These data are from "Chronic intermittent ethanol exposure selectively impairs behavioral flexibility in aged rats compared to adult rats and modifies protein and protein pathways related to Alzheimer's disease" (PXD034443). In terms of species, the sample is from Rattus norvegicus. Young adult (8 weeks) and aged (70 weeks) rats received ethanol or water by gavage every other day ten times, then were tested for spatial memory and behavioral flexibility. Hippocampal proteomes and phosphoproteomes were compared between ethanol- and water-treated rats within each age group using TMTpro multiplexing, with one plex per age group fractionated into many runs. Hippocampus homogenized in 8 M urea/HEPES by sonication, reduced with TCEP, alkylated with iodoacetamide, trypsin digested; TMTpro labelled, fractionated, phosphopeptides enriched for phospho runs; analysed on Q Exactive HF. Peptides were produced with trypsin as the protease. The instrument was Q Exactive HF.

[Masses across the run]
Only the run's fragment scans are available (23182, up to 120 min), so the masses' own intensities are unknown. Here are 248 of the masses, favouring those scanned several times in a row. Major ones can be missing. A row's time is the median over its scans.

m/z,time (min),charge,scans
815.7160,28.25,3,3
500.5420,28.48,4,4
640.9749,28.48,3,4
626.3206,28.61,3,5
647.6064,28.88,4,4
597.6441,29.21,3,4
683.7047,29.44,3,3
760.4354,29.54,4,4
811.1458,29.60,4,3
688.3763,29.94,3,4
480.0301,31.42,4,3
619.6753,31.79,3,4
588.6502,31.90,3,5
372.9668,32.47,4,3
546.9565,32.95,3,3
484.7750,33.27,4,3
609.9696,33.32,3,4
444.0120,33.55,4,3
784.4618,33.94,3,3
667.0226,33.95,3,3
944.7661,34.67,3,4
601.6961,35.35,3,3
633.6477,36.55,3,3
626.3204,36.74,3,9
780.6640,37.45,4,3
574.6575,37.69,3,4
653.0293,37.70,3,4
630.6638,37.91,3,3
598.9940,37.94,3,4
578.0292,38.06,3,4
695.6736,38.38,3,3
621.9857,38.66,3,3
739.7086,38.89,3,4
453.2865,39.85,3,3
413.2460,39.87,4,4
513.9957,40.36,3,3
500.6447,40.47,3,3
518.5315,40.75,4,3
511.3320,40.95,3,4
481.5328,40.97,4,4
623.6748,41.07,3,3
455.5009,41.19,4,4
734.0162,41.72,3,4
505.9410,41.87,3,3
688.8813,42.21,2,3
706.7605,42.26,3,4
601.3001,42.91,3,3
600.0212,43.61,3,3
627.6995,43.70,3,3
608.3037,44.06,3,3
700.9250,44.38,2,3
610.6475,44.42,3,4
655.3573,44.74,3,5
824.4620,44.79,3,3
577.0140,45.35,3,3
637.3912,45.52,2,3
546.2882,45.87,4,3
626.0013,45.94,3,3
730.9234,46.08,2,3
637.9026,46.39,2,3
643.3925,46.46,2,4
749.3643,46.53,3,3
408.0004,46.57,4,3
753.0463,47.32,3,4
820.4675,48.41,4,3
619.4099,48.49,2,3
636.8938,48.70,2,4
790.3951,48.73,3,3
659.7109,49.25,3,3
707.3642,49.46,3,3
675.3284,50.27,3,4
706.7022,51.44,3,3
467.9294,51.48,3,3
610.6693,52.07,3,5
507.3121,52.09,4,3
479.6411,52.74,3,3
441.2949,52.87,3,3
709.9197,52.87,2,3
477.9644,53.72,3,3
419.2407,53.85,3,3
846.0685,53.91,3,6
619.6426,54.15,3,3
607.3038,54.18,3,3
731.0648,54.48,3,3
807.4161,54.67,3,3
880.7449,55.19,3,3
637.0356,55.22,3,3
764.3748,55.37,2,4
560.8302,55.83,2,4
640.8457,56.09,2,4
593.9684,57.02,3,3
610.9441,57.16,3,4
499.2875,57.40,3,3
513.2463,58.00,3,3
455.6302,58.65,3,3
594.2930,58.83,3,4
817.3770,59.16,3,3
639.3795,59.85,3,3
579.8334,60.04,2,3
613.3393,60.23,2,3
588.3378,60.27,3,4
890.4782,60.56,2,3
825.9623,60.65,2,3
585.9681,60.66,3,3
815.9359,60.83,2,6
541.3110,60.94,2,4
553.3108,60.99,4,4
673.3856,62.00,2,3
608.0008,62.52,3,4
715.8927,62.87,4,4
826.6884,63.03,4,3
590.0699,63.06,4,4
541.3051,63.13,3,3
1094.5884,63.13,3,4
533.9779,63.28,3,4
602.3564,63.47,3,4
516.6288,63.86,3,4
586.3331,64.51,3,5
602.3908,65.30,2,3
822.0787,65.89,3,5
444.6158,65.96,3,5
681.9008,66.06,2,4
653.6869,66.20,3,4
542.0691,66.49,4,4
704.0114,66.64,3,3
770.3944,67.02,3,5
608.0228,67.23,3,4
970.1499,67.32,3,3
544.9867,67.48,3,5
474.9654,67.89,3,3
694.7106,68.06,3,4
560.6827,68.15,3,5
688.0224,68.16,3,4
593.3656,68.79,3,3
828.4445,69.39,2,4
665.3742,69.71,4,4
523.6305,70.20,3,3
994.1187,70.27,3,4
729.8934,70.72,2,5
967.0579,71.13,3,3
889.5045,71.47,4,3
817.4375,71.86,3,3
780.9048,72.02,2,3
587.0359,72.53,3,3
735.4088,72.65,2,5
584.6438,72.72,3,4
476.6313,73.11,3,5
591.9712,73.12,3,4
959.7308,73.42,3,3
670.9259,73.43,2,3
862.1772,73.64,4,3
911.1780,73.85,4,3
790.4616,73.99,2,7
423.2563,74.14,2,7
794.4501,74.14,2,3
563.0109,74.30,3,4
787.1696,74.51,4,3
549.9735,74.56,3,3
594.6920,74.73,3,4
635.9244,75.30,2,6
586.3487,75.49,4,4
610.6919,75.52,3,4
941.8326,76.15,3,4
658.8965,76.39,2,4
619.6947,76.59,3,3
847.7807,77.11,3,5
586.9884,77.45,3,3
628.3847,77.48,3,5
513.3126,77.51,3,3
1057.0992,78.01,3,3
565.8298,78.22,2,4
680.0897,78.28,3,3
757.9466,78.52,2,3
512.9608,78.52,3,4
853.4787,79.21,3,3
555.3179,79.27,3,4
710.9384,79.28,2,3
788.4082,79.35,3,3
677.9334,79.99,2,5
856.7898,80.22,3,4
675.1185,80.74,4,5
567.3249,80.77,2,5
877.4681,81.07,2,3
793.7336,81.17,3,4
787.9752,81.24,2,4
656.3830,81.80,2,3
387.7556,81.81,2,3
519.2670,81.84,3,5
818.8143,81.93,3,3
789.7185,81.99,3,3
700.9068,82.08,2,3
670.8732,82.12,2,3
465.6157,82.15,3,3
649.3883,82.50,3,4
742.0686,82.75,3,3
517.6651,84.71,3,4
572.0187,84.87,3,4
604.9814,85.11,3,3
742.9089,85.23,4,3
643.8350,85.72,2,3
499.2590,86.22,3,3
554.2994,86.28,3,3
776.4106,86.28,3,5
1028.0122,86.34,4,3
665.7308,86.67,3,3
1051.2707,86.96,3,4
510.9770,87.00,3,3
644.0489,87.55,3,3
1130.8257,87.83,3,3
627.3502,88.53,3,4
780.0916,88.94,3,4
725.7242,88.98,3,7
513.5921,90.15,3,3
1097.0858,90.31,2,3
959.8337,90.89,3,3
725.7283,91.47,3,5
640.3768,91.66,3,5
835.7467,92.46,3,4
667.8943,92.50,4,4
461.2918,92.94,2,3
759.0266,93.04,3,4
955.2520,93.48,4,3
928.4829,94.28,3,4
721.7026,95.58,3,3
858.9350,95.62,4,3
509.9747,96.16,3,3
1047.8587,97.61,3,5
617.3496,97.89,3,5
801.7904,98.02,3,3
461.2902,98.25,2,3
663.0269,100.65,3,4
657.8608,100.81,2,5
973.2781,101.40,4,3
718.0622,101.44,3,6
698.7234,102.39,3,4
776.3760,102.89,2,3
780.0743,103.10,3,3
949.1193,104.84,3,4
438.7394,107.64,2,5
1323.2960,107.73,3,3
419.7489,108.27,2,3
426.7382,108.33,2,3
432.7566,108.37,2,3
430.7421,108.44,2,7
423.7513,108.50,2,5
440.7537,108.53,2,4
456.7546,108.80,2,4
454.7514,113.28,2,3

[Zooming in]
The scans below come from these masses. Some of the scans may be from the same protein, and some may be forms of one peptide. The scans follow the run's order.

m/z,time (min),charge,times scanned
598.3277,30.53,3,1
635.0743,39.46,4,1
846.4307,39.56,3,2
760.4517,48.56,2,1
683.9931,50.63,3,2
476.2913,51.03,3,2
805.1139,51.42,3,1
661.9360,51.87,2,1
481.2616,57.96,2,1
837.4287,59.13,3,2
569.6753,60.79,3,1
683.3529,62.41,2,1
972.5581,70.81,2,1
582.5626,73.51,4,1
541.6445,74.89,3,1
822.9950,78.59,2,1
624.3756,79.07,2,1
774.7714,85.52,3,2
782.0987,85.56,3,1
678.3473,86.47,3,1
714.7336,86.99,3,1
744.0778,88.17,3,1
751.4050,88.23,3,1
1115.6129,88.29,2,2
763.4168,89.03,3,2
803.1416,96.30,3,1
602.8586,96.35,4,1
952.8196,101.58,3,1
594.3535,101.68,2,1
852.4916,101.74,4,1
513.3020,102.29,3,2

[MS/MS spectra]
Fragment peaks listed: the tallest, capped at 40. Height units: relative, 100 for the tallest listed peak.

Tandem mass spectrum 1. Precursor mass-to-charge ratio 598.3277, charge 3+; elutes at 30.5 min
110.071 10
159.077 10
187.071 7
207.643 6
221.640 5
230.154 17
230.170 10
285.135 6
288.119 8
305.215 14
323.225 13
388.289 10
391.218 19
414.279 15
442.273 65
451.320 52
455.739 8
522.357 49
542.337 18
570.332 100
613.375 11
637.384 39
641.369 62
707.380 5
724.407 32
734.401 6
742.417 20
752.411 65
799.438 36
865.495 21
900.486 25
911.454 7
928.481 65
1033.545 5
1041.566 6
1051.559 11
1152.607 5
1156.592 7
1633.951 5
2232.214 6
Possible peptides:
#1 (tmtpro)-HQATGELDDAK(tmtpro)	very strong
Source protein: von Willebrand factor A domain-containing protein 8 (Vwa8, A0A0G2K3W1)
Peak identities: 110.071 = imm. H, 159.077 = internal-TG, 187.071 = internal-GE, 221.640 = b1++, 288.119 = internal-TGE, 305.215 = cleaved tag, 391.218 = b5-H2O++, 414.279 = a1+, 442.273 = b1+, 451.320 = y1+, 455.739 = b6-H2O++, 522.357 = y2+, 542.337 = a2+, 570.332 = b2+, 613.375 = a3+, 637.384 = y3+, 641.369 = b3+, 724.407 = b4-H2O+, 734.401 = y4-H2O+, 742.417 = b4+, 752.411 = y4+, 799.438 = b5+, 865.495 = y5+, 900.486 = a6+, 911.454 = b6-NH3+, 928.481 = b6+, 1033.545 = y7-H2O+, 1041.566 = b7+, 1051.559 = y7+, 1152.607 = y8+, 1156.592 = b8+

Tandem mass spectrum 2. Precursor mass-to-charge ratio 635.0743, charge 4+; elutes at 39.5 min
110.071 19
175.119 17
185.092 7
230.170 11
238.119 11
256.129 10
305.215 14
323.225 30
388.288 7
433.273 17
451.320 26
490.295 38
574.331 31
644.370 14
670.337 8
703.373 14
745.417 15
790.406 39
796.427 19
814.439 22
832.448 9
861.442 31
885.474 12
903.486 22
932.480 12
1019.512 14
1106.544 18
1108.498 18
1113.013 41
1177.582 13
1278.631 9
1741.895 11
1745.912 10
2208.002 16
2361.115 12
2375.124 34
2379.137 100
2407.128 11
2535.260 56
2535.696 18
Possible peptides:
#1 (tmtpro)-QGPGTSAPSATTASSAASEGTLQR	very strong
Source protein: Dual specificity protein phosphatase 15 (Dusp15, B4F7B7)
Peak identities: 175.119 = y1+, 185.092 = internal-PS, 238.119 = internal-PGT-H2O, 256.129 = internal-PGT, 305.215 = cleaved tag, 433.273 = b1+, 490.295 = b2+, 574.331 = y5+, 644.370 = b4+, 703.373 = y6+, 745.417 = b5+, 790.406 = y7+, 814.439 = b6-H2O+, 832.448 = b6+, 861.442 = y8+, 885.474 = b7-H2O+, 903.486 = b7+, 932.480 = y9+, 1019.512 = y10+, 1106.544 = y11+, 1177.582 = y12+, 1278.631 = y13+

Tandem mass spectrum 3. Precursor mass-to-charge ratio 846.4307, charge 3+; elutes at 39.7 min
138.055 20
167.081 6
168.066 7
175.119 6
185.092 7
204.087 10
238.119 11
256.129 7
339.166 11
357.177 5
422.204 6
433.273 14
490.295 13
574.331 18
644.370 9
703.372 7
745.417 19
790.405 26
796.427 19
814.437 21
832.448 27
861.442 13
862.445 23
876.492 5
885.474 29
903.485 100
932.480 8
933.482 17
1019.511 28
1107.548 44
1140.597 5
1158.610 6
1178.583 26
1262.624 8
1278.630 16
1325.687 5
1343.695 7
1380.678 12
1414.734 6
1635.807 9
Same neutral mass as scan 2, in a different charge state and at about the same time. The peaks in common include that scan's y1+, y5+, y6+, y7+, y8+, y9+, y10+ and y13+.
Possible peptides:
#1 (tmtpro)-QGPGTSAPSATTASSAASEGTLQR	very strong
Source protein: Dual specificity protein phosphatase 15 (Dusp15, B4F7B7)
Peak identities: 167.081 = internal-PS-H2O, 175.119 = y1+, 185.092 = internal-PS, 238.119 = internal-PGT-H2O, 256.129 = internal-PGT, 357.177 = internal-TSAP, 433.273 = b1+, 490.295 = b2+, 574.331 = y5+, 644.370 = b4+, 703.372 = y6+, 745.417 = b5+, 790.405 = y7+, 814.437 = b6-H2O+, 832.448 = b6+, 861.442 = y8+, 885.474 = b7-H2O+, 903.485 = b7+, 932.480 = y9+, 1019.511 = y10+, 1140.597 = b10-H2O+, 1158.610 = b10+, 1278.630 = y13+

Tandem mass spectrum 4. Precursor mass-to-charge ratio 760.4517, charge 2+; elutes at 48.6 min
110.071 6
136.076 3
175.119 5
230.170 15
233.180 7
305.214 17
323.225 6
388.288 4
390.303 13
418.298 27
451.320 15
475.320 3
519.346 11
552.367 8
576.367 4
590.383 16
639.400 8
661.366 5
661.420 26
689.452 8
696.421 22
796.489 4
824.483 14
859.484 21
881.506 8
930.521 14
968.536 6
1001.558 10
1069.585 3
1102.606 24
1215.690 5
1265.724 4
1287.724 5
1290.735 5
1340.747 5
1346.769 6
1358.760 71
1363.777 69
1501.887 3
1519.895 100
Possible peptides:
#1 (tmtpro)-ITAAYGSTK(tmtpro)	very strong
Source protein: Membrane-associated phosphatidylinositol transfer protein 3 (Pitpnm3, M0RDK4)
Peak identities: 136.076 = imm. Y, 305.214 = cleaved tag, 390.303 = a1+, 418.298 = b1+, 451.320 = y1+, 519.346 = b2+, 552.367 = y2+, 590.383 = b3+, 639.400 = y3+, 661.420 = b4+, 696.421 = y4+, 796.489 = a5+, 824.483 = b5+, 859.484 = y5+, 881.506 = b6+, 930.521 = y6+, 968.536 = b7+, 1001.558 = y7+, 1069.585 = b8+, 1102.606 = y8+, 1519.895 = parent+

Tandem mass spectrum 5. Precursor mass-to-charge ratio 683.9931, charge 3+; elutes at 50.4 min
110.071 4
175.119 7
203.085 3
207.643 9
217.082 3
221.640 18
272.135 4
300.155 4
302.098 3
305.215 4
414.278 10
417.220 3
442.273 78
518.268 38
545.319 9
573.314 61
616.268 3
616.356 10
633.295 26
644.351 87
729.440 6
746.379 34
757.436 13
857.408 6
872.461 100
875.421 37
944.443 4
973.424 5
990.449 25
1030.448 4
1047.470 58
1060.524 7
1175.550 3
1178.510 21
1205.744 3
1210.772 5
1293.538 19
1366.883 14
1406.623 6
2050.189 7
Possible peptides: no peptide assigned

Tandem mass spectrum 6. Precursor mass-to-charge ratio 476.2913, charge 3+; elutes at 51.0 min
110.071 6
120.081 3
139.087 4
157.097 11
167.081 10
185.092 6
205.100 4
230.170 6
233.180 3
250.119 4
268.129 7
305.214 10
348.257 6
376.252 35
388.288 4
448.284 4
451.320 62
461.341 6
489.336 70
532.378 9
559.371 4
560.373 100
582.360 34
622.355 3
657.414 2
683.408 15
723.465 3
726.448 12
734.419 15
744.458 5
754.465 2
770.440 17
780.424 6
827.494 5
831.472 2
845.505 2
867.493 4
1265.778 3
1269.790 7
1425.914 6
Possible peptides: unidentified

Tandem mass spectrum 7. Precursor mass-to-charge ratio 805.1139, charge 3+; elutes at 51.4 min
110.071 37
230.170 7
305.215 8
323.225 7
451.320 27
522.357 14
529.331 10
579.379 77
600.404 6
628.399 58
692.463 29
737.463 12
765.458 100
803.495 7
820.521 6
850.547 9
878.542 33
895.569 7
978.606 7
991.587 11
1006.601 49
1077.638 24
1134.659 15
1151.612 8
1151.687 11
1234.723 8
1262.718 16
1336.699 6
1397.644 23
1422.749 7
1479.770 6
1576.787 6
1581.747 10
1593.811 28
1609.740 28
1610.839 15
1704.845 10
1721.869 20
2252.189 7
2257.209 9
Possible peptides:
#1 (tmtpro)-E(-h2o)IVHIQAGQC(cam)GNQIGAK(tmtpro)	weak
#2 (tmtpro)-E(-h2o)IVHLQAGQC(cam)GNQIGAK(tmtpro)	weak
These differ only by I and L, which have the same mass.
Source protein: Tubulin beta-5 chain (Tubb5, P69897) (or a close relative)
Peak identities for the leading candidate: 110.071 = imm. H, 305.215 = cleaved tag, 451.320 = y1+, 522.357 = y2+, 529.331 = b2+, 579.379 = y3+, 600.404 = a3+, 628.399 = b3+, 692.463 = y4+, 737.463 = a4+, 765.458 = b4+, 803.495 = y5-NH3+, 820.521 = y5+, 850.547 = a5+, 878.542 = b5+, 978.606 = a6+, 991.587 = y7+, 1006.601 = b6+, 1077.638 = b7+, 1134.659 = b8+, 1151.612 = y8+, 1234.723 = a9+, 1262.718 = b9+, 1336.699 = y10+, 1422.749 = b10+, 1479.770 = b11+, 1576.787 = b12-NH3+, 1593.811 = b12+, 1704.845 = b13-NH3+, 1721.869 = b13+

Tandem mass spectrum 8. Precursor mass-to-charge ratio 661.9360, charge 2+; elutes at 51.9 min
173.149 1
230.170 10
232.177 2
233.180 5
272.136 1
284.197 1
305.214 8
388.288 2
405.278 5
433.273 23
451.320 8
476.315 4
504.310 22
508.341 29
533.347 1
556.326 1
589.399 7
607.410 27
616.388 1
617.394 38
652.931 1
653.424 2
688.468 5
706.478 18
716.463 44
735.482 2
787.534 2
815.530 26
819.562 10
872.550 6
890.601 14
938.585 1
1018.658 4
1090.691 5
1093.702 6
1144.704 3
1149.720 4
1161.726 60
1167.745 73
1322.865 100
Possible peptides:
#1 (tmtpro)-QALVVGK(tmtpro)	very strong
Source protein: Chronophin (Pdxp, Q8VD52)
Peak identities: 284.197 = internal-ALV, 305.214 = cleaved tag, 405.278 = a1+, 433.273 = b1+, 451.320 = y1+, 476.315 = a2+, 504.310 = b2+, 508.341 = y2+, 589.399 = a3+, 607.410 = y3+, 617.394 = b3+, 652.931 = parent-H2O++, 653.424 = parent-NH3++, 688.468 = y4-H2O+, 706.478 = y4+, 716.463 = b4+, 787.534 = a5+, 815.530 = b5+, 819.562 = y5+, 872.550 = b6+, 890.601 = y6+, 1322.865 = parent+

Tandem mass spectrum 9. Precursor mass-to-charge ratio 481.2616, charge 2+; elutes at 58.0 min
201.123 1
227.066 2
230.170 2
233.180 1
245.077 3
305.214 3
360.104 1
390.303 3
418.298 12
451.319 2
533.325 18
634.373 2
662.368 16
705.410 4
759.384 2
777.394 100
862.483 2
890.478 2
Possible peptides: no peptide assigned

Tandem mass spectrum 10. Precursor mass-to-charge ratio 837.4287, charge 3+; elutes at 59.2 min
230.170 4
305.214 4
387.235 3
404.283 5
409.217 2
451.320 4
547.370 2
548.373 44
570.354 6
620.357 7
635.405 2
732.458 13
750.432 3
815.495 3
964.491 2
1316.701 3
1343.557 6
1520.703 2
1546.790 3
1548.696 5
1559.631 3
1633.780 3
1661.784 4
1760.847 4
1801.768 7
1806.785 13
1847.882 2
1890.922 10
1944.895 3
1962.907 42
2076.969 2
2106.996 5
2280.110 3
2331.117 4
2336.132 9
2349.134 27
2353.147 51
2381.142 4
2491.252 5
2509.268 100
Possible peptides:
#1 (tmtpro)-VTDSQETESASSLVSDPK(tmtpro), carrying a sodium ion in place of a proton (+21.982 Da) at an undetermined site	strong
Source protein: Tetratricopeptide repeat domain 1 (Ttc1, A0ABK0LFF9)
Peak identities: 305.214 = cleaved tag, 404.283 = b1+, 451.320 = y1+, 548.373 = y2+, 620.357 = b3+, 750.432 = y4+, 964.491 = b6+, 1520.703 = a12+, 1546.790 = y12+, 1548.696 = b12+, 1633.780 = a13+, 1661.784 = b13+, 1760.847 = b14+, 1847.882 = b15+, 1890.922 = y15+, 1944.895 = b16-H2O+, 1962.907 = b16+, 2106.996 = y17+

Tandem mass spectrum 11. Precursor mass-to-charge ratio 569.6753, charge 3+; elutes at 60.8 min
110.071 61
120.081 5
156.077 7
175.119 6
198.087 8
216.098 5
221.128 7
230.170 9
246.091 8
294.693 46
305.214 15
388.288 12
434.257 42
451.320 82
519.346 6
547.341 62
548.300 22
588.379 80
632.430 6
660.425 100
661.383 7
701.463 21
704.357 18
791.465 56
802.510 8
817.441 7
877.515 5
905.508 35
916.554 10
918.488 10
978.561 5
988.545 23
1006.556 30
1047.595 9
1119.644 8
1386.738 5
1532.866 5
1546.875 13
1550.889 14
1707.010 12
Possible peptides:
#1 (tmtpro)-EILMNTLHK(tmtpro)	very strong
Source protein: von Willebrand factor A domain-containing protein 8 (Vwa8, A0A0G2K3W1)
Peak identities: 110.071 = imm. H, 198.087 = internal-NT-H2O, 216.098 = internal-NT, 246.091 = internal-MN, 294.693 = y2++, 305.214 = cleaved tag, 434.257 = b1+, 451.320 = y1+, 519.346 = a2+, 547.341 = b2+, 588.379 = y2+, 632.430 = a3+, 660.425 = b3+, 701.463 = y3+, 791.465 = b4+, 802.510 = y4+, 877.515 = a5+, 905.508 = b5+, 916.554 = y5+, 978.561 = a6+, 988.545 = b6-H2O+, 1006.556 = b6+, 1047.595 = y6+, 1119.644 = b7+, 1707.010 = parent+

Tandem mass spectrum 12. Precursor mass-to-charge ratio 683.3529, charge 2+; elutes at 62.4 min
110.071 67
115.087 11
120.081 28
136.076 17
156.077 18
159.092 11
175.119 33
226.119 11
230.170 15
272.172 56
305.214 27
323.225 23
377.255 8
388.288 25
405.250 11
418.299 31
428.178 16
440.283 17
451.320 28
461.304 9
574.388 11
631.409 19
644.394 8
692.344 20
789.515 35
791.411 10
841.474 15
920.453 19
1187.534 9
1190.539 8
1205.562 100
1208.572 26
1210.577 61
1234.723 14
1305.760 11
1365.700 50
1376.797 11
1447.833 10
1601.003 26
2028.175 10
Possible peptides:
#1 (tmtpro)-GVLYC(cam)YMR	strong
Source protein: Phosphorylase b kinase regulatory subunit (Phkb, A0A0G2K9C8)
Peak identities: 136.076 = imm. Y, 175.119 = y1+, 305.214 = cleaved tag, 461.304 = b2+, 574.388 = b3+, 1365.700 = parent+

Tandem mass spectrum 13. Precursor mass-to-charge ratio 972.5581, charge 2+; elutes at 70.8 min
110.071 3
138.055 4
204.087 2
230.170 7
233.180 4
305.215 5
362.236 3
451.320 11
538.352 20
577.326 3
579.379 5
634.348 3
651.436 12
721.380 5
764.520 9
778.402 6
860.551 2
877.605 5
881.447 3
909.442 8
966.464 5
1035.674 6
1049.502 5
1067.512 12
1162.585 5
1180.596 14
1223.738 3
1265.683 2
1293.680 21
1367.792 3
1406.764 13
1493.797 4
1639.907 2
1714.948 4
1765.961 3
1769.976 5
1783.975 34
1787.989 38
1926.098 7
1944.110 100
Possible peptides:
#1 (tmtpro)-GGGTGSGMGTLLISK(tmtpro)	very strong
Source protein: Tubulin beta-5 chain (Tubb5, P69897) (or a close relative)
Peak identities: 305.215 = cleaved tag, 362.236 = b1+, 451.320 = y1+, 538.352 = y2+, 577.326 = b4+, 634.348 = b5+, 651.436 = y3+, 721.380 = b6+, 764.520 = y4+, 778.402 = b7+, 877.605 = y5+, 881.447 = a8+, 909.442 = b8+, 966.464 = b9+, 1035.674 = y7+, 1049.502 = b10-H2O+, 1067.512 = b10+, 1162.585 = b11-H2O+, 1180.596 = b11+, 1223.738 = y9+, 1265.683 = a12+, 1293.680 = b12+, 1367.792 = y11+, 1406.764 = b13+, 1493.797 = b14+, 1944.110 = parent+

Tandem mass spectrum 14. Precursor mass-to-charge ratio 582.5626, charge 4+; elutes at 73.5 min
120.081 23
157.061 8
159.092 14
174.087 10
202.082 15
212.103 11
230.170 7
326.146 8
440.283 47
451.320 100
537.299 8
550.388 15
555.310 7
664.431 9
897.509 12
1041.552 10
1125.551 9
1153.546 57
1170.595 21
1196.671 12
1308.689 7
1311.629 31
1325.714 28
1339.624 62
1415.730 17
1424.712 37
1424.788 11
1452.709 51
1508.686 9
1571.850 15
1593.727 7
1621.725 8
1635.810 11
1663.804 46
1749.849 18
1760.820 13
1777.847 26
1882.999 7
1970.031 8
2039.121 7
Possible peptides:
#1 (tmtpro)-NSSYFVEWIPNNVK(tmtpro) + a sodium ion in place of a proton (+21.982 Da) (site open)	strong
Source protein: Tubulin beta-5 chain (Tubb5, P69897) (or a close relative)
Peak identities: 120.081 = imm. F, 159.092 = imm. W, 212.103 = internal-PN, 326.146 = internal-PNN, 451.320 = y1+, 550.388 = y2+, 664.431 = y3+, 1125.551 = a7+, 1153.546 = b7+, 1308.689 = y8-NH3+, 1311.629 = a8+, 1325.714 = y8+, 1339.624 = b8+, 1424.712 = a9+, 1424.788 = y9+, 1452.709 = b9+, 1571.850 = y10+, 1635.810 = a11+, 1663.804 = b11+, 1749.849 = a12+, 1760.820 = b12-NH3+, 1777.847 = b12+

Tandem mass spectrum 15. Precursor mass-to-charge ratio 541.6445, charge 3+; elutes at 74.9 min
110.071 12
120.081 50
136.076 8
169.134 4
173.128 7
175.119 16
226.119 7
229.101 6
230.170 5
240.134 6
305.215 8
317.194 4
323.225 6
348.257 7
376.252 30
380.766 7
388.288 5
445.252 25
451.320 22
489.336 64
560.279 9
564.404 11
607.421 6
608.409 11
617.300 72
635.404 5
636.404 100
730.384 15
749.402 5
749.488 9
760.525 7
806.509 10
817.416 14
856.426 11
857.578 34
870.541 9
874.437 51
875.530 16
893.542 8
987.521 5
Possible peptides:
#1 (tmtpro)-AIFIGSLGDQAAR	very strong
Source protein: von Willebrand factor A domain-containing protein 8 (Vwa8, A0A0G2K3W1)
Peak identities: 120.081 = imm. F, 175.119 = y1+, 305.215 = cleaved tag, 317.194 = y3+, 348.257 = a1+, 376.252 = b1+, 445.252 = y4+, 489.336 = b2+, 560.279 = y5+, 608.409 = a3+, 617.300 = y6+, 636.404 = b3+, 730.384 = y7+, 749.488 = b4+, 806.509 = b5+, 817.416 = y8+, 856.426 = y9-H2O+, 874.437 = y9+, 875.530 = b6-H2O+, 893.542 = b6+, 987.521 = y10+

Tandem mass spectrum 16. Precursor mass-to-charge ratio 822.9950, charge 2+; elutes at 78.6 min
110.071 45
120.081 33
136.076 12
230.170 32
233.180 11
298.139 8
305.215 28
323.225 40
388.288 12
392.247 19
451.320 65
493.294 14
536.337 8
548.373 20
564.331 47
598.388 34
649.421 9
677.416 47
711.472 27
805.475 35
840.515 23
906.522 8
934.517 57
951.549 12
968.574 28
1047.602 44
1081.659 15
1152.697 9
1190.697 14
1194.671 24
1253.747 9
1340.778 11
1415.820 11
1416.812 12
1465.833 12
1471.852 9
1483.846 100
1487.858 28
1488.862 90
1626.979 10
Possible peptides:
#1 (tmtpro)-STAIQELFK(tmtpro)	very strong
Source protein: Tubulin beta-5 chain (Tubb5, P69897) (or a close relative)
Peak identities: 120.081 = imm. F, 305.215 = cleaved tag, 392.247 = b1+, 451.320 = y1+, 493.294 = b2+, 536.337 = a3+, 564.331 = b3+, 598.388 = y2+, 649.421 = a4+, 677.416 = b4+, 711.472 = y3+, 805.475 = b5+, 840.515 = y4+, 906.522 = a6+, 934.517 = b6+, 951.549 = y5-NH3+, 968.574 = y5+, 1047.602 = b7+, 1081.659 = y6+, 1152.697 = y7+, 1194.671 = b8+, 1253.747 = y8+

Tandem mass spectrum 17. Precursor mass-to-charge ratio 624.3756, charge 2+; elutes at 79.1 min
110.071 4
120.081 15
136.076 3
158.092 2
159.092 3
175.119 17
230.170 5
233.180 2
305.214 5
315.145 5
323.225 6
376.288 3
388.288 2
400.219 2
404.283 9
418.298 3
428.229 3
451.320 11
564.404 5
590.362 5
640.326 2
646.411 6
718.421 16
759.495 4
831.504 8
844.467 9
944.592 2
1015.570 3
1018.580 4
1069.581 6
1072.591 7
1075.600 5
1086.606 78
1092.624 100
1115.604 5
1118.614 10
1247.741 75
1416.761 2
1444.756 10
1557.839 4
Possible peptides:
#1 (tmtpro)-VWQILER	very strong
Source protein: Phosphorylase b kinase regulatory subunit (Phkb, A0A0G2K9C8)
Peak identities: 158.092 = y1-NH3+, 159.092 = imm. W, 175.119 = y1+, 305.214 = cleaved tag, 376.288 = a1+, 400.219 = y3-NH3+, 404.283 = b1+, 590.362 = b2+, 718.421 = b3+, 831.504 = b4+, 844.467 = y6+, 944.592 = b5+, 1247.741 = parent+

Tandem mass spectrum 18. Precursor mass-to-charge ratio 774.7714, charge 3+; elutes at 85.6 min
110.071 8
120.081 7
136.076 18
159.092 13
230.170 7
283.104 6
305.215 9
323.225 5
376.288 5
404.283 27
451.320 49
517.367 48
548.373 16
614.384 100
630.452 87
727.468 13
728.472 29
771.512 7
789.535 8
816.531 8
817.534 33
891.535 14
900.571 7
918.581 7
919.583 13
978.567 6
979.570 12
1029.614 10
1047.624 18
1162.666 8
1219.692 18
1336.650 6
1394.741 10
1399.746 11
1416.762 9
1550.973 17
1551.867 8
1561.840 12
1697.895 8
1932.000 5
Possible peptides:
#1 (tmtpro)-VIIWTENGQSYIYK(tmtpro)	very strong
Source protein: WD repeat-containing protein 7 (Wdr7, Q9ERH3)
Peak identities: 136.076 = imm. Y, 159.092 = imm. W, 305.215 = cleaved tag, 376.288 = a1+, 404.283 = b1+, 451.320 = y1+, 517.367 = b2+, 614.384 = y2+, 630.452 = b3+, 727.468 = y3+, 816.531 = b4+

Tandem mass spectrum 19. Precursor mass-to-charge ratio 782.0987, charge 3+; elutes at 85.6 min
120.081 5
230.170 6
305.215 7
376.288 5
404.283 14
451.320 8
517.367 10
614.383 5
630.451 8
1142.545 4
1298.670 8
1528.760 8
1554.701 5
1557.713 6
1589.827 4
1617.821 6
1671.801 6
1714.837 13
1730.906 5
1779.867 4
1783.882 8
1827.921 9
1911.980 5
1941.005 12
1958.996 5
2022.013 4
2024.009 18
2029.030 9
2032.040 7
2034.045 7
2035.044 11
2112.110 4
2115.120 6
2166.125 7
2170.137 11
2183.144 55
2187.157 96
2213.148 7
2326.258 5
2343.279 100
Relative to scan 18, the neutral mass is about 21.98 Da heavier. Recurring here: scan 18's b1+, b2+, b3+, y1+ and y2+.
Possible peptides:
#1 (tmtpro)-VIIWTENGQSYIYK(tmtpro), carrying a sodium ion in place of a proton (+21.982 Da) at an undetermined site	strong
Source protein: WD repeat-containing protein 7 (Wdr7, Q9ERH3)
Peak identities: 305.215 = cleaved tag, 376.288 = a1+, 404.283 = b1+, 451.320 = y1+, 517.367 = b2+, 614.383 = y2+, 630.451 = b3+, 1528.760 = y10+, 1589.827 = a11+, 1617.821 = b11+, 1714.837 = y11+, 1730.906 = b12+, 1827.921 = y12+, 1941.005 = y13+

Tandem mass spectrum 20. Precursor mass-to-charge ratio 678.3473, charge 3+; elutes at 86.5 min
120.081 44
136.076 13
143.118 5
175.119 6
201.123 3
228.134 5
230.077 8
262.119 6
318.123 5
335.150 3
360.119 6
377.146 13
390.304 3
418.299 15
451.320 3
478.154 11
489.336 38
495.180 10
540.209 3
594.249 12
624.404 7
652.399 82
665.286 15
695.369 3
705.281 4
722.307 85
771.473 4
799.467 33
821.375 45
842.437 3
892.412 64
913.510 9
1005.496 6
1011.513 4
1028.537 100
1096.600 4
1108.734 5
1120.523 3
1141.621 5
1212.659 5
Possible peptides:
#1 (tmtpro)-LAYFNDIAVGAVC(cam)C(cam)R	very strong
Source protein: N-alpha-acetyltransferase 50 (Naa50, A0A8I5ZQ10)
Peak identities: 120.081 = imm. F, 136.076 = imm. Y, 175.119 = y1+, 228.134 = internal-AVG, 230.077 = internal-ND, 262.119 = internal-FN, 318.123 = y2-NH3+, 335.150 = y2+, 377.146 = internal-FND, 390.304 = a1+, 418.299 = b1+, 478.154 = y3-NH3+, 489.336 = b2+, 495.180 = y3+, 540.209 = internal-YFND, 594.249 = y4+, 624.404 = a3+, 652.399 = b3+, 665.286 = y5+, 705.281 = y6-NH3+, 722.307 = y6+, 771.473 = a4+, 799.467 = b4+, 821.375 = y7+, 892.412 = y8+, 913.510 = b5+, 1005.496 = y9+, 1011.513 = b6-NH3+, 1028.537 = b6+, 1120.523 = y10+, 1141.621 = b7+, 1212.659 = b8+

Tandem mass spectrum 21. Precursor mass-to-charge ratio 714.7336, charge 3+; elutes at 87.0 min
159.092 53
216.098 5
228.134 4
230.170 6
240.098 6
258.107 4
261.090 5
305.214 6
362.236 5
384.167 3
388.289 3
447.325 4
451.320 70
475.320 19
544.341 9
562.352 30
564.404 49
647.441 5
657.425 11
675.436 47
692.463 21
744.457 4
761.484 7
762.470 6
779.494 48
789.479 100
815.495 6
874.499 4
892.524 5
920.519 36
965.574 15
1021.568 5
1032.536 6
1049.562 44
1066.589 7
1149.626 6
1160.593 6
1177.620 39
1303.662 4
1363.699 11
Possible peptides:
#1 (tmtpro)-GISLNMEQWSQLK(tmtpro)	very strong
Source protein: Activated RNA polymerase II transcriptional coactivator p15 (Sub1, Q63396)
Peak identities: 159.092 = imm. W, 216.098 = internal-SQ, 228.134 = internal-LN, 240.098 = internal-EQ-H2O, 258.107 = internal-EQ, 261.090 = internal-ME, 305.214 = cleaved tag, 362.236 = b1+, 447.325 = a2+, 451.320 = y1+, 475.320 = b2+, 544.341 = b3-H2O+, 562.352 = b3+, 564.404 = y2+, 647.441 = a4+, 657.425 = b4-H2O+, 675.436 = b4+, 692.463 = y3+, 761.484 = y4-H2O+, 762.470 = y4-NH3+, 779.494 = y4+, 789.479 = b5+, 892.524 = a6+, 920.519 = b6+, 965.574 = y5+, 1021.568 = a7+, 1032.536 = b7-NH3+, 1049.562 = b7+, 1149.626 = a8+, 1160.593 = b8-NH3+, 1177.620 = b8+, 1363.699 = b9+

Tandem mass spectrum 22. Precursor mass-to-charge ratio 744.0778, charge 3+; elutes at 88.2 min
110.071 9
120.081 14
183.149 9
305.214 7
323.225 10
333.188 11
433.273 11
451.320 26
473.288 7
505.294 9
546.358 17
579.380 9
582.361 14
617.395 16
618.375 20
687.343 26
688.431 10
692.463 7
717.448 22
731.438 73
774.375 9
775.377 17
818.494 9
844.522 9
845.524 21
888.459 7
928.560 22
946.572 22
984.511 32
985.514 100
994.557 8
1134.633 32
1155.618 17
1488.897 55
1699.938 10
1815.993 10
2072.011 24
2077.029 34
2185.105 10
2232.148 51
Possible peptides:
#1 (tmtpro)-QLANITMGLPLSPAADSAR	very strong
Source protein: WD repeat-containing protein 7 (Wdr7, Q9ERH3)
Peak identities: 305.214 = cleaved tag, 333.188 = y3+, 433.273 = b1+, 546.358 = b2+, 617.395 = b3+, 687.343 = y7+, 731.438 = b4+, 774.375 = y8+, 844.522 = b5+, 984.511 = y10+
Apparently also in the isolation window: (tmtpro)-EAIVTSEELGQDLEHVEVLQK(tmtpro), charge 4, m/z 744.41; its peaks: 451.320 = y1+, 505.294 = b2+, 579.380 = y2+, 618.375 = b3+, 692.463 = y3+, 717.448 = b4+, 818.494 = b5+

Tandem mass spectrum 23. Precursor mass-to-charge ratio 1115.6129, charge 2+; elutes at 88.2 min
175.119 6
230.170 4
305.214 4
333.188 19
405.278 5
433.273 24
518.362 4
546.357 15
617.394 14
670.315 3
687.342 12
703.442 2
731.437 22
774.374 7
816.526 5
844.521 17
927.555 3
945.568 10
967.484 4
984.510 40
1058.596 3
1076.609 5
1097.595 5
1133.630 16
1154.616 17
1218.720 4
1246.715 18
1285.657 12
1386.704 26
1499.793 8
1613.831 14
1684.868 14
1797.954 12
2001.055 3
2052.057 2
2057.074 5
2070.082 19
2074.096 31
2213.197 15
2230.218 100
The same neutral mass as scan 22, at another charge and at about the same time. Shared peaks include that scan's b2+, b3+, b4+, b5+, y3+, y7+, y8+ and y10+.
Possible peptides:
#1 (tmtpro)-QLANITMGLPLSPAADSAR	very strong
Source protein: WD repeat-containing protein 7 (Wdr7, Q9ERH3)
Peak identities: 175.119 = y1+, 305.214 = cleaved tag, 333.188 = y3+, 405.278 = a1+, 433.273 = b1+, 518.362 = a2+, 546.357 = b2+, 617.394 = b3+, 670.315 = y7-NH3+, 687.342 = y7+, 703.442 = a4+, 731.437 = b4+, 774.374 = y8+, 816.526 = a5+, 844.521 = b5+, 927.555 = b6-H2O+, 945.568 = b6+, 967.484 = y10-NH3+, 984.510 = y10+, 1058.596 = b7-H2O+, 1076.609 = b7+, 1097.595 = y11+, 1133.630 = b8+, 1154.616 = y12+, 1218.720 = a9+, 1246.715 = b9+, 1285.657 = y13+, 1386.704 = y14+, 1499.793 = y15+, 1613.831 = y16+, 1684.868 = y17+, 1797.954 = y18+, 2230.218 = parent+

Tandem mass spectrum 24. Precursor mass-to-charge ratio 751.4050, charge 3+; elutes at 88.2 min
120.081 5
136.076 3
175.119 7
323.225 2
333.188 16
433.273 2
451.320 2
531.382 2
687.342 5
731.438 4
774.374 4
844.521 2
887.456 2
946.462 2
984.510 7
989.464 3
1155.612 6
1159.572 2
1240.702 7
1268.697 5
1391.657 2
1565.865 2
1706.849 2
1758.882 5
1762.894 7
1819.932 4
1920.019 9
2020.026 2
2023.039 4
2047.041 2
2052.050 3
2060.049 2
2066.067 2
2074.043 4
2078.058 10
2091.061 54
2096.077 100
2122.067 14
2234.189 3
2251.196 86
Possible peptides: no peptide assigned

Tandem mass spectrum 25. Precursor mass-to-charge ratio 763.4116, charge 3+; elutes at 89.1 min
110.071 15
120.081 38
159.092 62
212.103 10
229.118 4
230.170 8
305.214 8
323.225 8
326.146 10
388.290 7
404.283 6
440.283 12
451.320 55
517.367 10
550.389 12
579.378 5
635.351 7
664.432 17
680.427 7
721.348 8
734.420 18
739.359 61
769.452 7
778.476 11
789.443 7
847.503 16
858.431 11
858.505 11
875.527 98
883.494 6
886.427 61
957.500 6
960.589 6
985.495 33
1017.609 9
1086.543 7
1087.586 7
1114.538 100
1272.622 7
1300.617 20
Relative to scan 14, this peptide measures about 39.01 Da lighter. Shared peaks include scan 14's y1+, y2+ and y3+. Shifted by that mass: scan 14's b7+ to 1114.538, b8+ to 1300.617.
Possible peptides:
#1 (tmtpro)-N(-nh3)SSYFVEWIPNNVK(tmtpro)	moderate
Source protein: Tubulin beta-5 chain (Tubb5, P69897) (or a close relative), if the peptide is right
Peak identities: 120.081 = imm. F, 159.092 = imm. W, 212.103 = internal-PN, 229.118 = internal-VE, 305.214 = cleaved tag, 326.146 = internal-PNN, 451.320 = y1+, 550.389 = y2+, 664.432 = y3+, 721.348 = b4-H2O+, 739.359 = b4+, 778.476 = y4+, 858.431 = a5+, 858.505 = y5-NH3+, 875.527 = y5+, 886.427 = b5+, 957.500 = a6+, 985.495 = b6+, 1086.543 = a7+, 1114.538 = b7+, 1272.622 = a8+, 1300.617 = b8+

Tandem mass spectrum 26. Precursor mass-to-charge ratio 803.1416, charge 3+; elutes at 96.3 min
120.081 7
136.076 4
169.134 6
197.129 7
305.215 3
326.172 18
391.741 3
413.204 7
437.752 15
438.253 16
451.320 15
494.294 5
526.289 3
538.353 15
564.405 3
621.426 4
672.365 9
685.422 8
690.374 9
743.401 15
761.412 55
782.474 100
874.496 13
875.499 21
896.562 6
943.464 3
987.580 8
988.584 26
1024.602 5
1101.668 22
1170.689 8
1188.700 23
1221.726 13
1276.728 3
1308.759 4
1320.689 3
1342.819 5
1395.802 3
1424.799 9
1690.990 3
Possible peptides:
#1 (tmtpro)-SPNSAILLSPVEIPFSK(tmtpro)	very strong
Source protein: Syntabulin (Sybu, A0A8I6A508)
Peak identities: 120.081 = imm. F, 169.134 = internal-PV-CO, 197.129 = internal-PV, 305.215 = cleaved tag, 326.172 = internal-PVE, 391.741 = y4++, 413.204 = internal-SPVE, 451.320 = y1+, 538.353 = y2+, 672.365 = b4-H2O+, 685.422 = y3+, 690.374 = b4+, 743.401 = b5-H2O+, 761.412 = b5+, 782.474 = y4+, 874.496 = b6+, 987.580 = b7+, 1024.602 = y6+

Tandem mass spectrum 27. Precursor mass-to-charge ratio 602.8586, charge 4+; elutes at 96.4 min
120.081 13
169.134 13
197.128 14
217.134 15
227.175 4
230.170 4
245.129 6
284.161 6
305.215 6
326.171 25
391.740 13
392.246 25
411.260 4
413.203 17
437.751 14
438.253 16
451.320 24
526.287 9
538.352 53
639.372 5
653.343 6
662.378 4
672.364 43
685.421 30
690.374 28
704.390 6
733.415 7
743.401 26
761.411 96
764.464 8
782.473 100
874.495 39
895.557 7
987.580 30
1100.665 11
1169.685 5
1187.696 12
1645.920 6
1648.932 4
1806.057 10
Possible peptides:
#1 (tmtpro)-SPNSAILLSPVEIPFSK(tmtpro) with an M+1 precursor	very strong
Source protein: Syntabulin (Sybu, A0A8I6A508)
Peak identities: 120.081 = imm. F, 169.134 = internal-PV-CO, 197.128 = internal-PV, 217.134 = internal-PF-CO, 227.175 = internal-IL, 245.129 = internal-PF, 284.161 = internal-SPV, 305.215 = cleaved tag, 326.171 = internal-PVE, 391.740 = y4++, 392.246 = b1+, 411.260 = internal-LLSP, 413.203 = internal-SPVE, 451.320 = y1+, 538.352 = y2+, 662.378 = a4+, 672.364 = b4-H2O+, 685.421 = y3+, 690.374 = b4+, 733.415 = a5+, 743.401 = b5-H2O+, 761.411 = b5+, 764.464 = y4-H2O+, 782.473 = y4+, 874.495 = b6+, 895.557 = y5+, 987.580 = b7+, 1100.665 = b8+, 1169.685 = b9-H2O+, 1187.696 = b9+

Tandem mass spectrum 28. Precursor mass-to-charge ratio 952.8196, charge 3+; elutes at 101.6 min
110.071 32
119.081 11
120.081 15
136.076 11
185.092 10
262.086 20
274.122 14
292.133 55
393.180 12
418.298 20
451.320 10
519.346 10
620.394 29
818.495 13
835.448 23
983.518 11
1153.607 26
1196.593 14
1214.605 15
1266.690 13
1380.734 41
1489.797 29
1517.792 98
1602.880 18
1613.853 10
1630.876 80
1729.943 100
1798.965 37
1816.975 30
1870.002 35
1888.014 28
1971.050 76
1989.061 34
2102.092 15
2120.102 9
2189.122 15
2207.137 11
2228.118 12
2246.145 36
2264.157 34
Possible peptides:
#1 (tmtpro)-LTTPTYGDLNHLVSATMSGVTTC(cam)L	very strong
Source protein: Tubulin beta-5 chain (Tubb5, P69897) (or a close relative)
Peak identities: 110.071 = imm. H, 136.076 = imm. Y, 262.086 = internal-TC(cam), 274.122 = y2-H2O+, 292.133 = y2+, 393.180 = y3+, 418.298 = b1+, 519.346 = b2+, 620.394 = b3+, 818.495 = b5+, 1153.607 = b8+, 1266.690 = b9+, 1380.734 = b10+, 1489.797 = a11+, 1517.792 = b11+, 1602.880 = a12+, 1613.853 = b12-NH3+, 1630.876 = b12+, 1729.943 = b13+, 1798.965 = b14-H2O+, 1816.975 = b14+, 1870.002 = b15-H2O+, 1888.014 = b15+, 1971.050 = b16-H2O+, 1989.061 = b16+, 2102.092 = b17-H2O+, 2120.102 = b17+, 2189.122 = b18-H2O+, 2207.137 = b18+, 2246.145 = b19-H2O+, 2264.157 = b19+

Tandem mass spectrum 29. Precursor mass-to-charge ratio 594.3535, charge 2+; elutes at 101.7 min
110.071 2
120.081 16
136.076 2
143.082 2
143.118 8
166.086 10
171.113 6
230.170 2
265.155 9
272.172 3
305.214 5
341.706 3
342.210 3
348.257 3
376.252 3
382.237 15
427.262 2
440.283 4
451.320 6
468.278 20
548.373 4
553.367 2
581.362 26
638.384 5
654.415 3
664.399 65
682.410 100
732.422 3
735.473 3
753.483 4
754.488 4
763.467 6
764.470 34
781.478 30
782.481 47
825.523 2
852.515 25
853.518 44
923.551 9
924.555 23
Possible peptides:
#1 (tmtpro)-YLTVAAVF	very strong
Source protein: Tubulin beta-5 chain (Tubb5, P69897) (or a close relative)
Peak identities: 120.081 = imm. F, 136.076 = imm. Y, 143.082 = internal-AA, 143.118 = internal-VA-CO, 166.086 = y1+, 171.113 = internal-VA, 265.155 = y2+, 305.214 = cleaved tag, 440.283 = a1+, 468.278 = b1+, 553.367 = a2+, 581.362 = b2+, 654.415 = a3+, 664.399 = b3-H2O+, 682.410 = b3+, 753.483 = a4+, 763.467 = b4-H2O+, 781.478 = b4+, 852.515 = b5+, 923.551 = b6+

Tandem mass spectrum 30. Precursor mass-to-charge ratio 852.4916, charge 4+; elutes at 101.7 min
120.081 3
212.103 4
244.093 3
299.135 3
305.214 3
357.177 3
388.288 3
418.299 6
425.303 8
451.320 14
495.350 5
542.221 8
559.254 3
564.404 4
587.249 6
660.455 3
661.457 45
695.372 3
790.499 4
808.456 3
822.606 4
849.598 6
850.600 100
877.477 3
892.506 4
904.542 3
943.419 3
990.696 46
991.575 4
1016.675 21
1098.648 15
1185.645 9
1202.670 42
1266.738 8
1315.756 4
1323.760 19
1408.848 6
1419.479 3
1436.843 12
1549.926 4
Possible peptides:
#1 (tmtpro)-LK(tmtpro)PC(triox)PAGIIDQLSVIPNSNEPLK(tmtpro)	strong
Source protein: WD repeat-containing protein 7 (Wdr7, Q9ERH3)
Peak identities: 212.103 = internal-PN, 244.093 = internal-DQ, 299.135 = internal-PNS, 305.214 = cleaved tag, 357.177 = internal-IDQ, 418.299 = b1+, 451.320 = y1+, 542.221 = internal-PNSNE, 564.404 = y2+, 587.249 = internal-PC(triox)PAGI, 661.457 = y3+, 790.499 = y4+, 822.606 = a2+, 850.600 = b2+, 904.542 = y5+, 991.575 = y6+, 1098.648 = b4+, 1185.645 = y8-NH3+, 1202.670 = y8+, 1266.738 = b6+, 1315.756 = y9+, 1323.760 = b7+, 1408.848 = a8+, 1436.843 = b8+, 1549.926 = b9+

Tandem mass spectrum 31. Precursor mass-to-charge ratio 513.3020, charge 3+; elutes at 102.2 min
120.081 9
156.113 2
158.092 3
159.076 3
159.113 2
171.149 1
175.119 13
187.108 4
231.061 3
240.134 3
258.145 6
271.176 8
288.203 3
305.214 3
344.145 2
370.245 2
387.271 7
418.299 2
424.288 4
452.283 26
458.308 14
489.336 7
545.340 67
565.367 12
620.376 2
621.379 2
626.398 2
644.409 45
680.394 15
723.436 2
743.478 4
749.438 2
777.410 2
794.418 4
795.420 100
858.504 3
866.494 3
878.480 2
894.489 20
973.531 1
Possible peptides:
#1 (tmtpro)-FIDDVVSAVLR	very strong
Source protein: Pcyox1l protein (Pcyox1l, B5DEI0)
Peak identities: 120.081 = imm. F, 158.092 = y1-NH3+, 159.076 = internal-SA, 159.113 = internal-VS-CO, 175.119 = y1+, 187.108 = internal-VS, 231.061 = internal-DD, 240.134 = internal-VSA-H2O, 258.145 = internal-VSA, 271.176 = y2-NH3+, 288.203 = y2+, 305.214 = cleaved tag, 344.145 = internal-IDD, 370.245 = y3-NH3+, 387.271 = y3+, 424.288 = a1+, 452.283 = b1+, 458.308 = y4+, 545.340 = y5+, 565.367 = b2+, 626.398 = y6-H2O+, 644.409 = y6+, 680.394 = b3+, 743.478 = y7+, 777.410 = b4-H2O+, 795.420 = b4+, 858.504 = y8+, 866.494 = a5+, 894.489 = b5+, 973.531 = y9+

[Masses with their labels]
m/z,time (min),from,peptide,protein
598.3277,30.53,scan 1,(tmtpro)-HQATGELDDAK(tmtpro),Vwa8
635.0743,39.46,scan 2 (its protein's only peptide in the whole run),(tmtpro)-QGPGTSAPSATTASSAASEGTLQR,Dusp15 (rests on one peptide)
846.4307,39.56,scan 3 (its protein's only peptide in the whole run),(tmtpro)-QGPGTSAPSATTASSAASEGTLQR,Dusp15 (rests on one peptide)
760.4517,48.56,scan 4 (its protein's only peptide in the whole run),(tmtpro)-ITAAYGSTK(tmtpro),Pitpnm3 (rests on one peptide)
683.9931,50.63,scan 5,unknown,-
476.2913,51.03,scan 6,unknown,-
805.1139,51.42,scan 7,(tmtpro)-E(-h2o)IVHIQAGQC(cam)GNQIGAK(tmtpro) (I or L uncertain),Tubb5 (or a close relative)
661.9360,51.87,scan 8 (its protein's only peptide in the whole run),(tmtpro)-QALVVGK(tmtpro),Pdxp (rests on one peptide)
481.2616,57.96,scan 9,unknown,-
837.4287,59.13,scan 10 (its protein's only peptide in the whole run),(tmtpro)-VTDSQETESASSLVSDPK(tmtpro) with a sodium ion in place of a proton (+21.982 Da) (unlocalised),Ttc1 (rests on one peptide)
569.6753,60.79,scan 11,(tmtpro)-EILMNTLHK(tmtpro),Vwa8
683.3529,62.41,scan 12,(tmtpro)-GVLYC(cam)YMR,Phkb
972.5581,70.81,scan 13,(tmtpro)-GGGTGSGMGTLLISK(tmtpro),Tubb5 (or a close relative)
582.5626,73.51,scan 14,(tmtpro)-NSSYFVEWIPNNVK(tmtpro) + a sodium ion in place of a proton (+21.982 Da) (site open),Tubb5 (or a close relative)
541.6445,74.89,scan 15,(tmtpro)-AIFIGSLGDQAAR,Vwa8
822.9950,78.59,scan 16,(tmtpro)-STAIQELFK(tmtpro),Tubb5 (or a close relative)
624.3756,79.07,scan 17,(tmtpro)-VWQILER,Phkb
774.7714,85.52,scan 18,(tmtpro)-VIIWTENGQSYIYK(tmtpro),Wdr7
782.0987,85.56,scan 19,"(tmtpro)-VIIWTENGQSYIYK(tmtpro) plus a sodium ion in place of a proton (+21.982 Da), site not determined",Wdr7
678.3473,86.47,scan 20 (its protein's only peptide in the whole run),(tmtpro)-LAYFNDIAVGAVC(cam)C(cam)R,Naa50 (rests on one peptide)
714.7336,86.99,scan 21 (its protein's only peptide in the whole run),(tmtpro)-GISLNMEQWSQLK(tmtpro),Sub1 (rests on one peptide)
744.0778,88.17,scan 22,(tmtpro)-QLANITMGLPLSPAADSAR,Wdr7
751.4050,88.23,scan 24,unknown,-
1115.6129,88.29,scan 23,(tmtpro)-QLANITMGLPLSPAADSAR,Wdr7
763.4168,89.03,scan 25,(tmtpro)-N(-nh3)SSYFVEWIPNNVK(tmtpro) (uncertain),"Tubb5 (or a close relative), if the peptide is right"
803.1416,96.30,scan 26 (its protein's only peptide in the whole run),(tmtpro)-SPNSAILLSPVEIPFSK(tmtpro),Sybu (rests on one peptide)
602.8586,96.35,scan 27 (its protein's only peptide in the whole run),(tmtpro)-SPNSAILLSPVEIPFSK(tmtpro) with an M+1 precursor,Sybu (rests on one peptide)
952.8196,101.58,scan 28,(tmtpro)-LTTPTYGDLNHLVSATMSGVTTC(cam)L,Tubb5 (or a close relative)
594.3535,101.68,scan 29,(tmtpro)-YLTVAAVF,Tubb5 (or a close relative)
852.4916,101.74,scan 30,(tmtpro)-LK(tmtpro)PC(triox)PAGIIDQLSVIPNSNEPLK(tmtpro),Wdr7
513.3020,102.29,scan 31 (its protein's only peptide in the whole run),(tmtpro)-FIDDVVSAVLR,Pcyox1l (rests on one peptide)

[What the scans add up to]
- Scans 1, 11 and 15: 3 peptides of von Willebrand factor A domain-containing protein 8 (Vwa8, A0A0G2K3W1). These scans cover residues 1013-1021, 1673-1683 and 1858-1870 of its 1905 residues.
- Scans 7, 13, 14, 16, 28 and 29: 6 peptides of Tubulin beta-5 chain (Tubb5, P69897). These scans cover residues 3-19, 140-154, 217-240, 310-317, 337-350 and 371-379 of its 444 residues. Each could also come from a close relative. Scan 25 may belong here too.
- Scans 12 and 17: 2 peptides of Phosphorylase b kinase regulatory subunit (Phkb, A0A0G2K9C8). These scans cover residues 116-123 and 937-943 of its 1085 residues.
- Scans 18, 19, 22, 23 and 30: 3 peptides of WD repeat-containing protein 7 (Wdr7, Q9ERH3). These scans cover residues 271-284, 386-408 and 1233-1251 of its 1488 residues.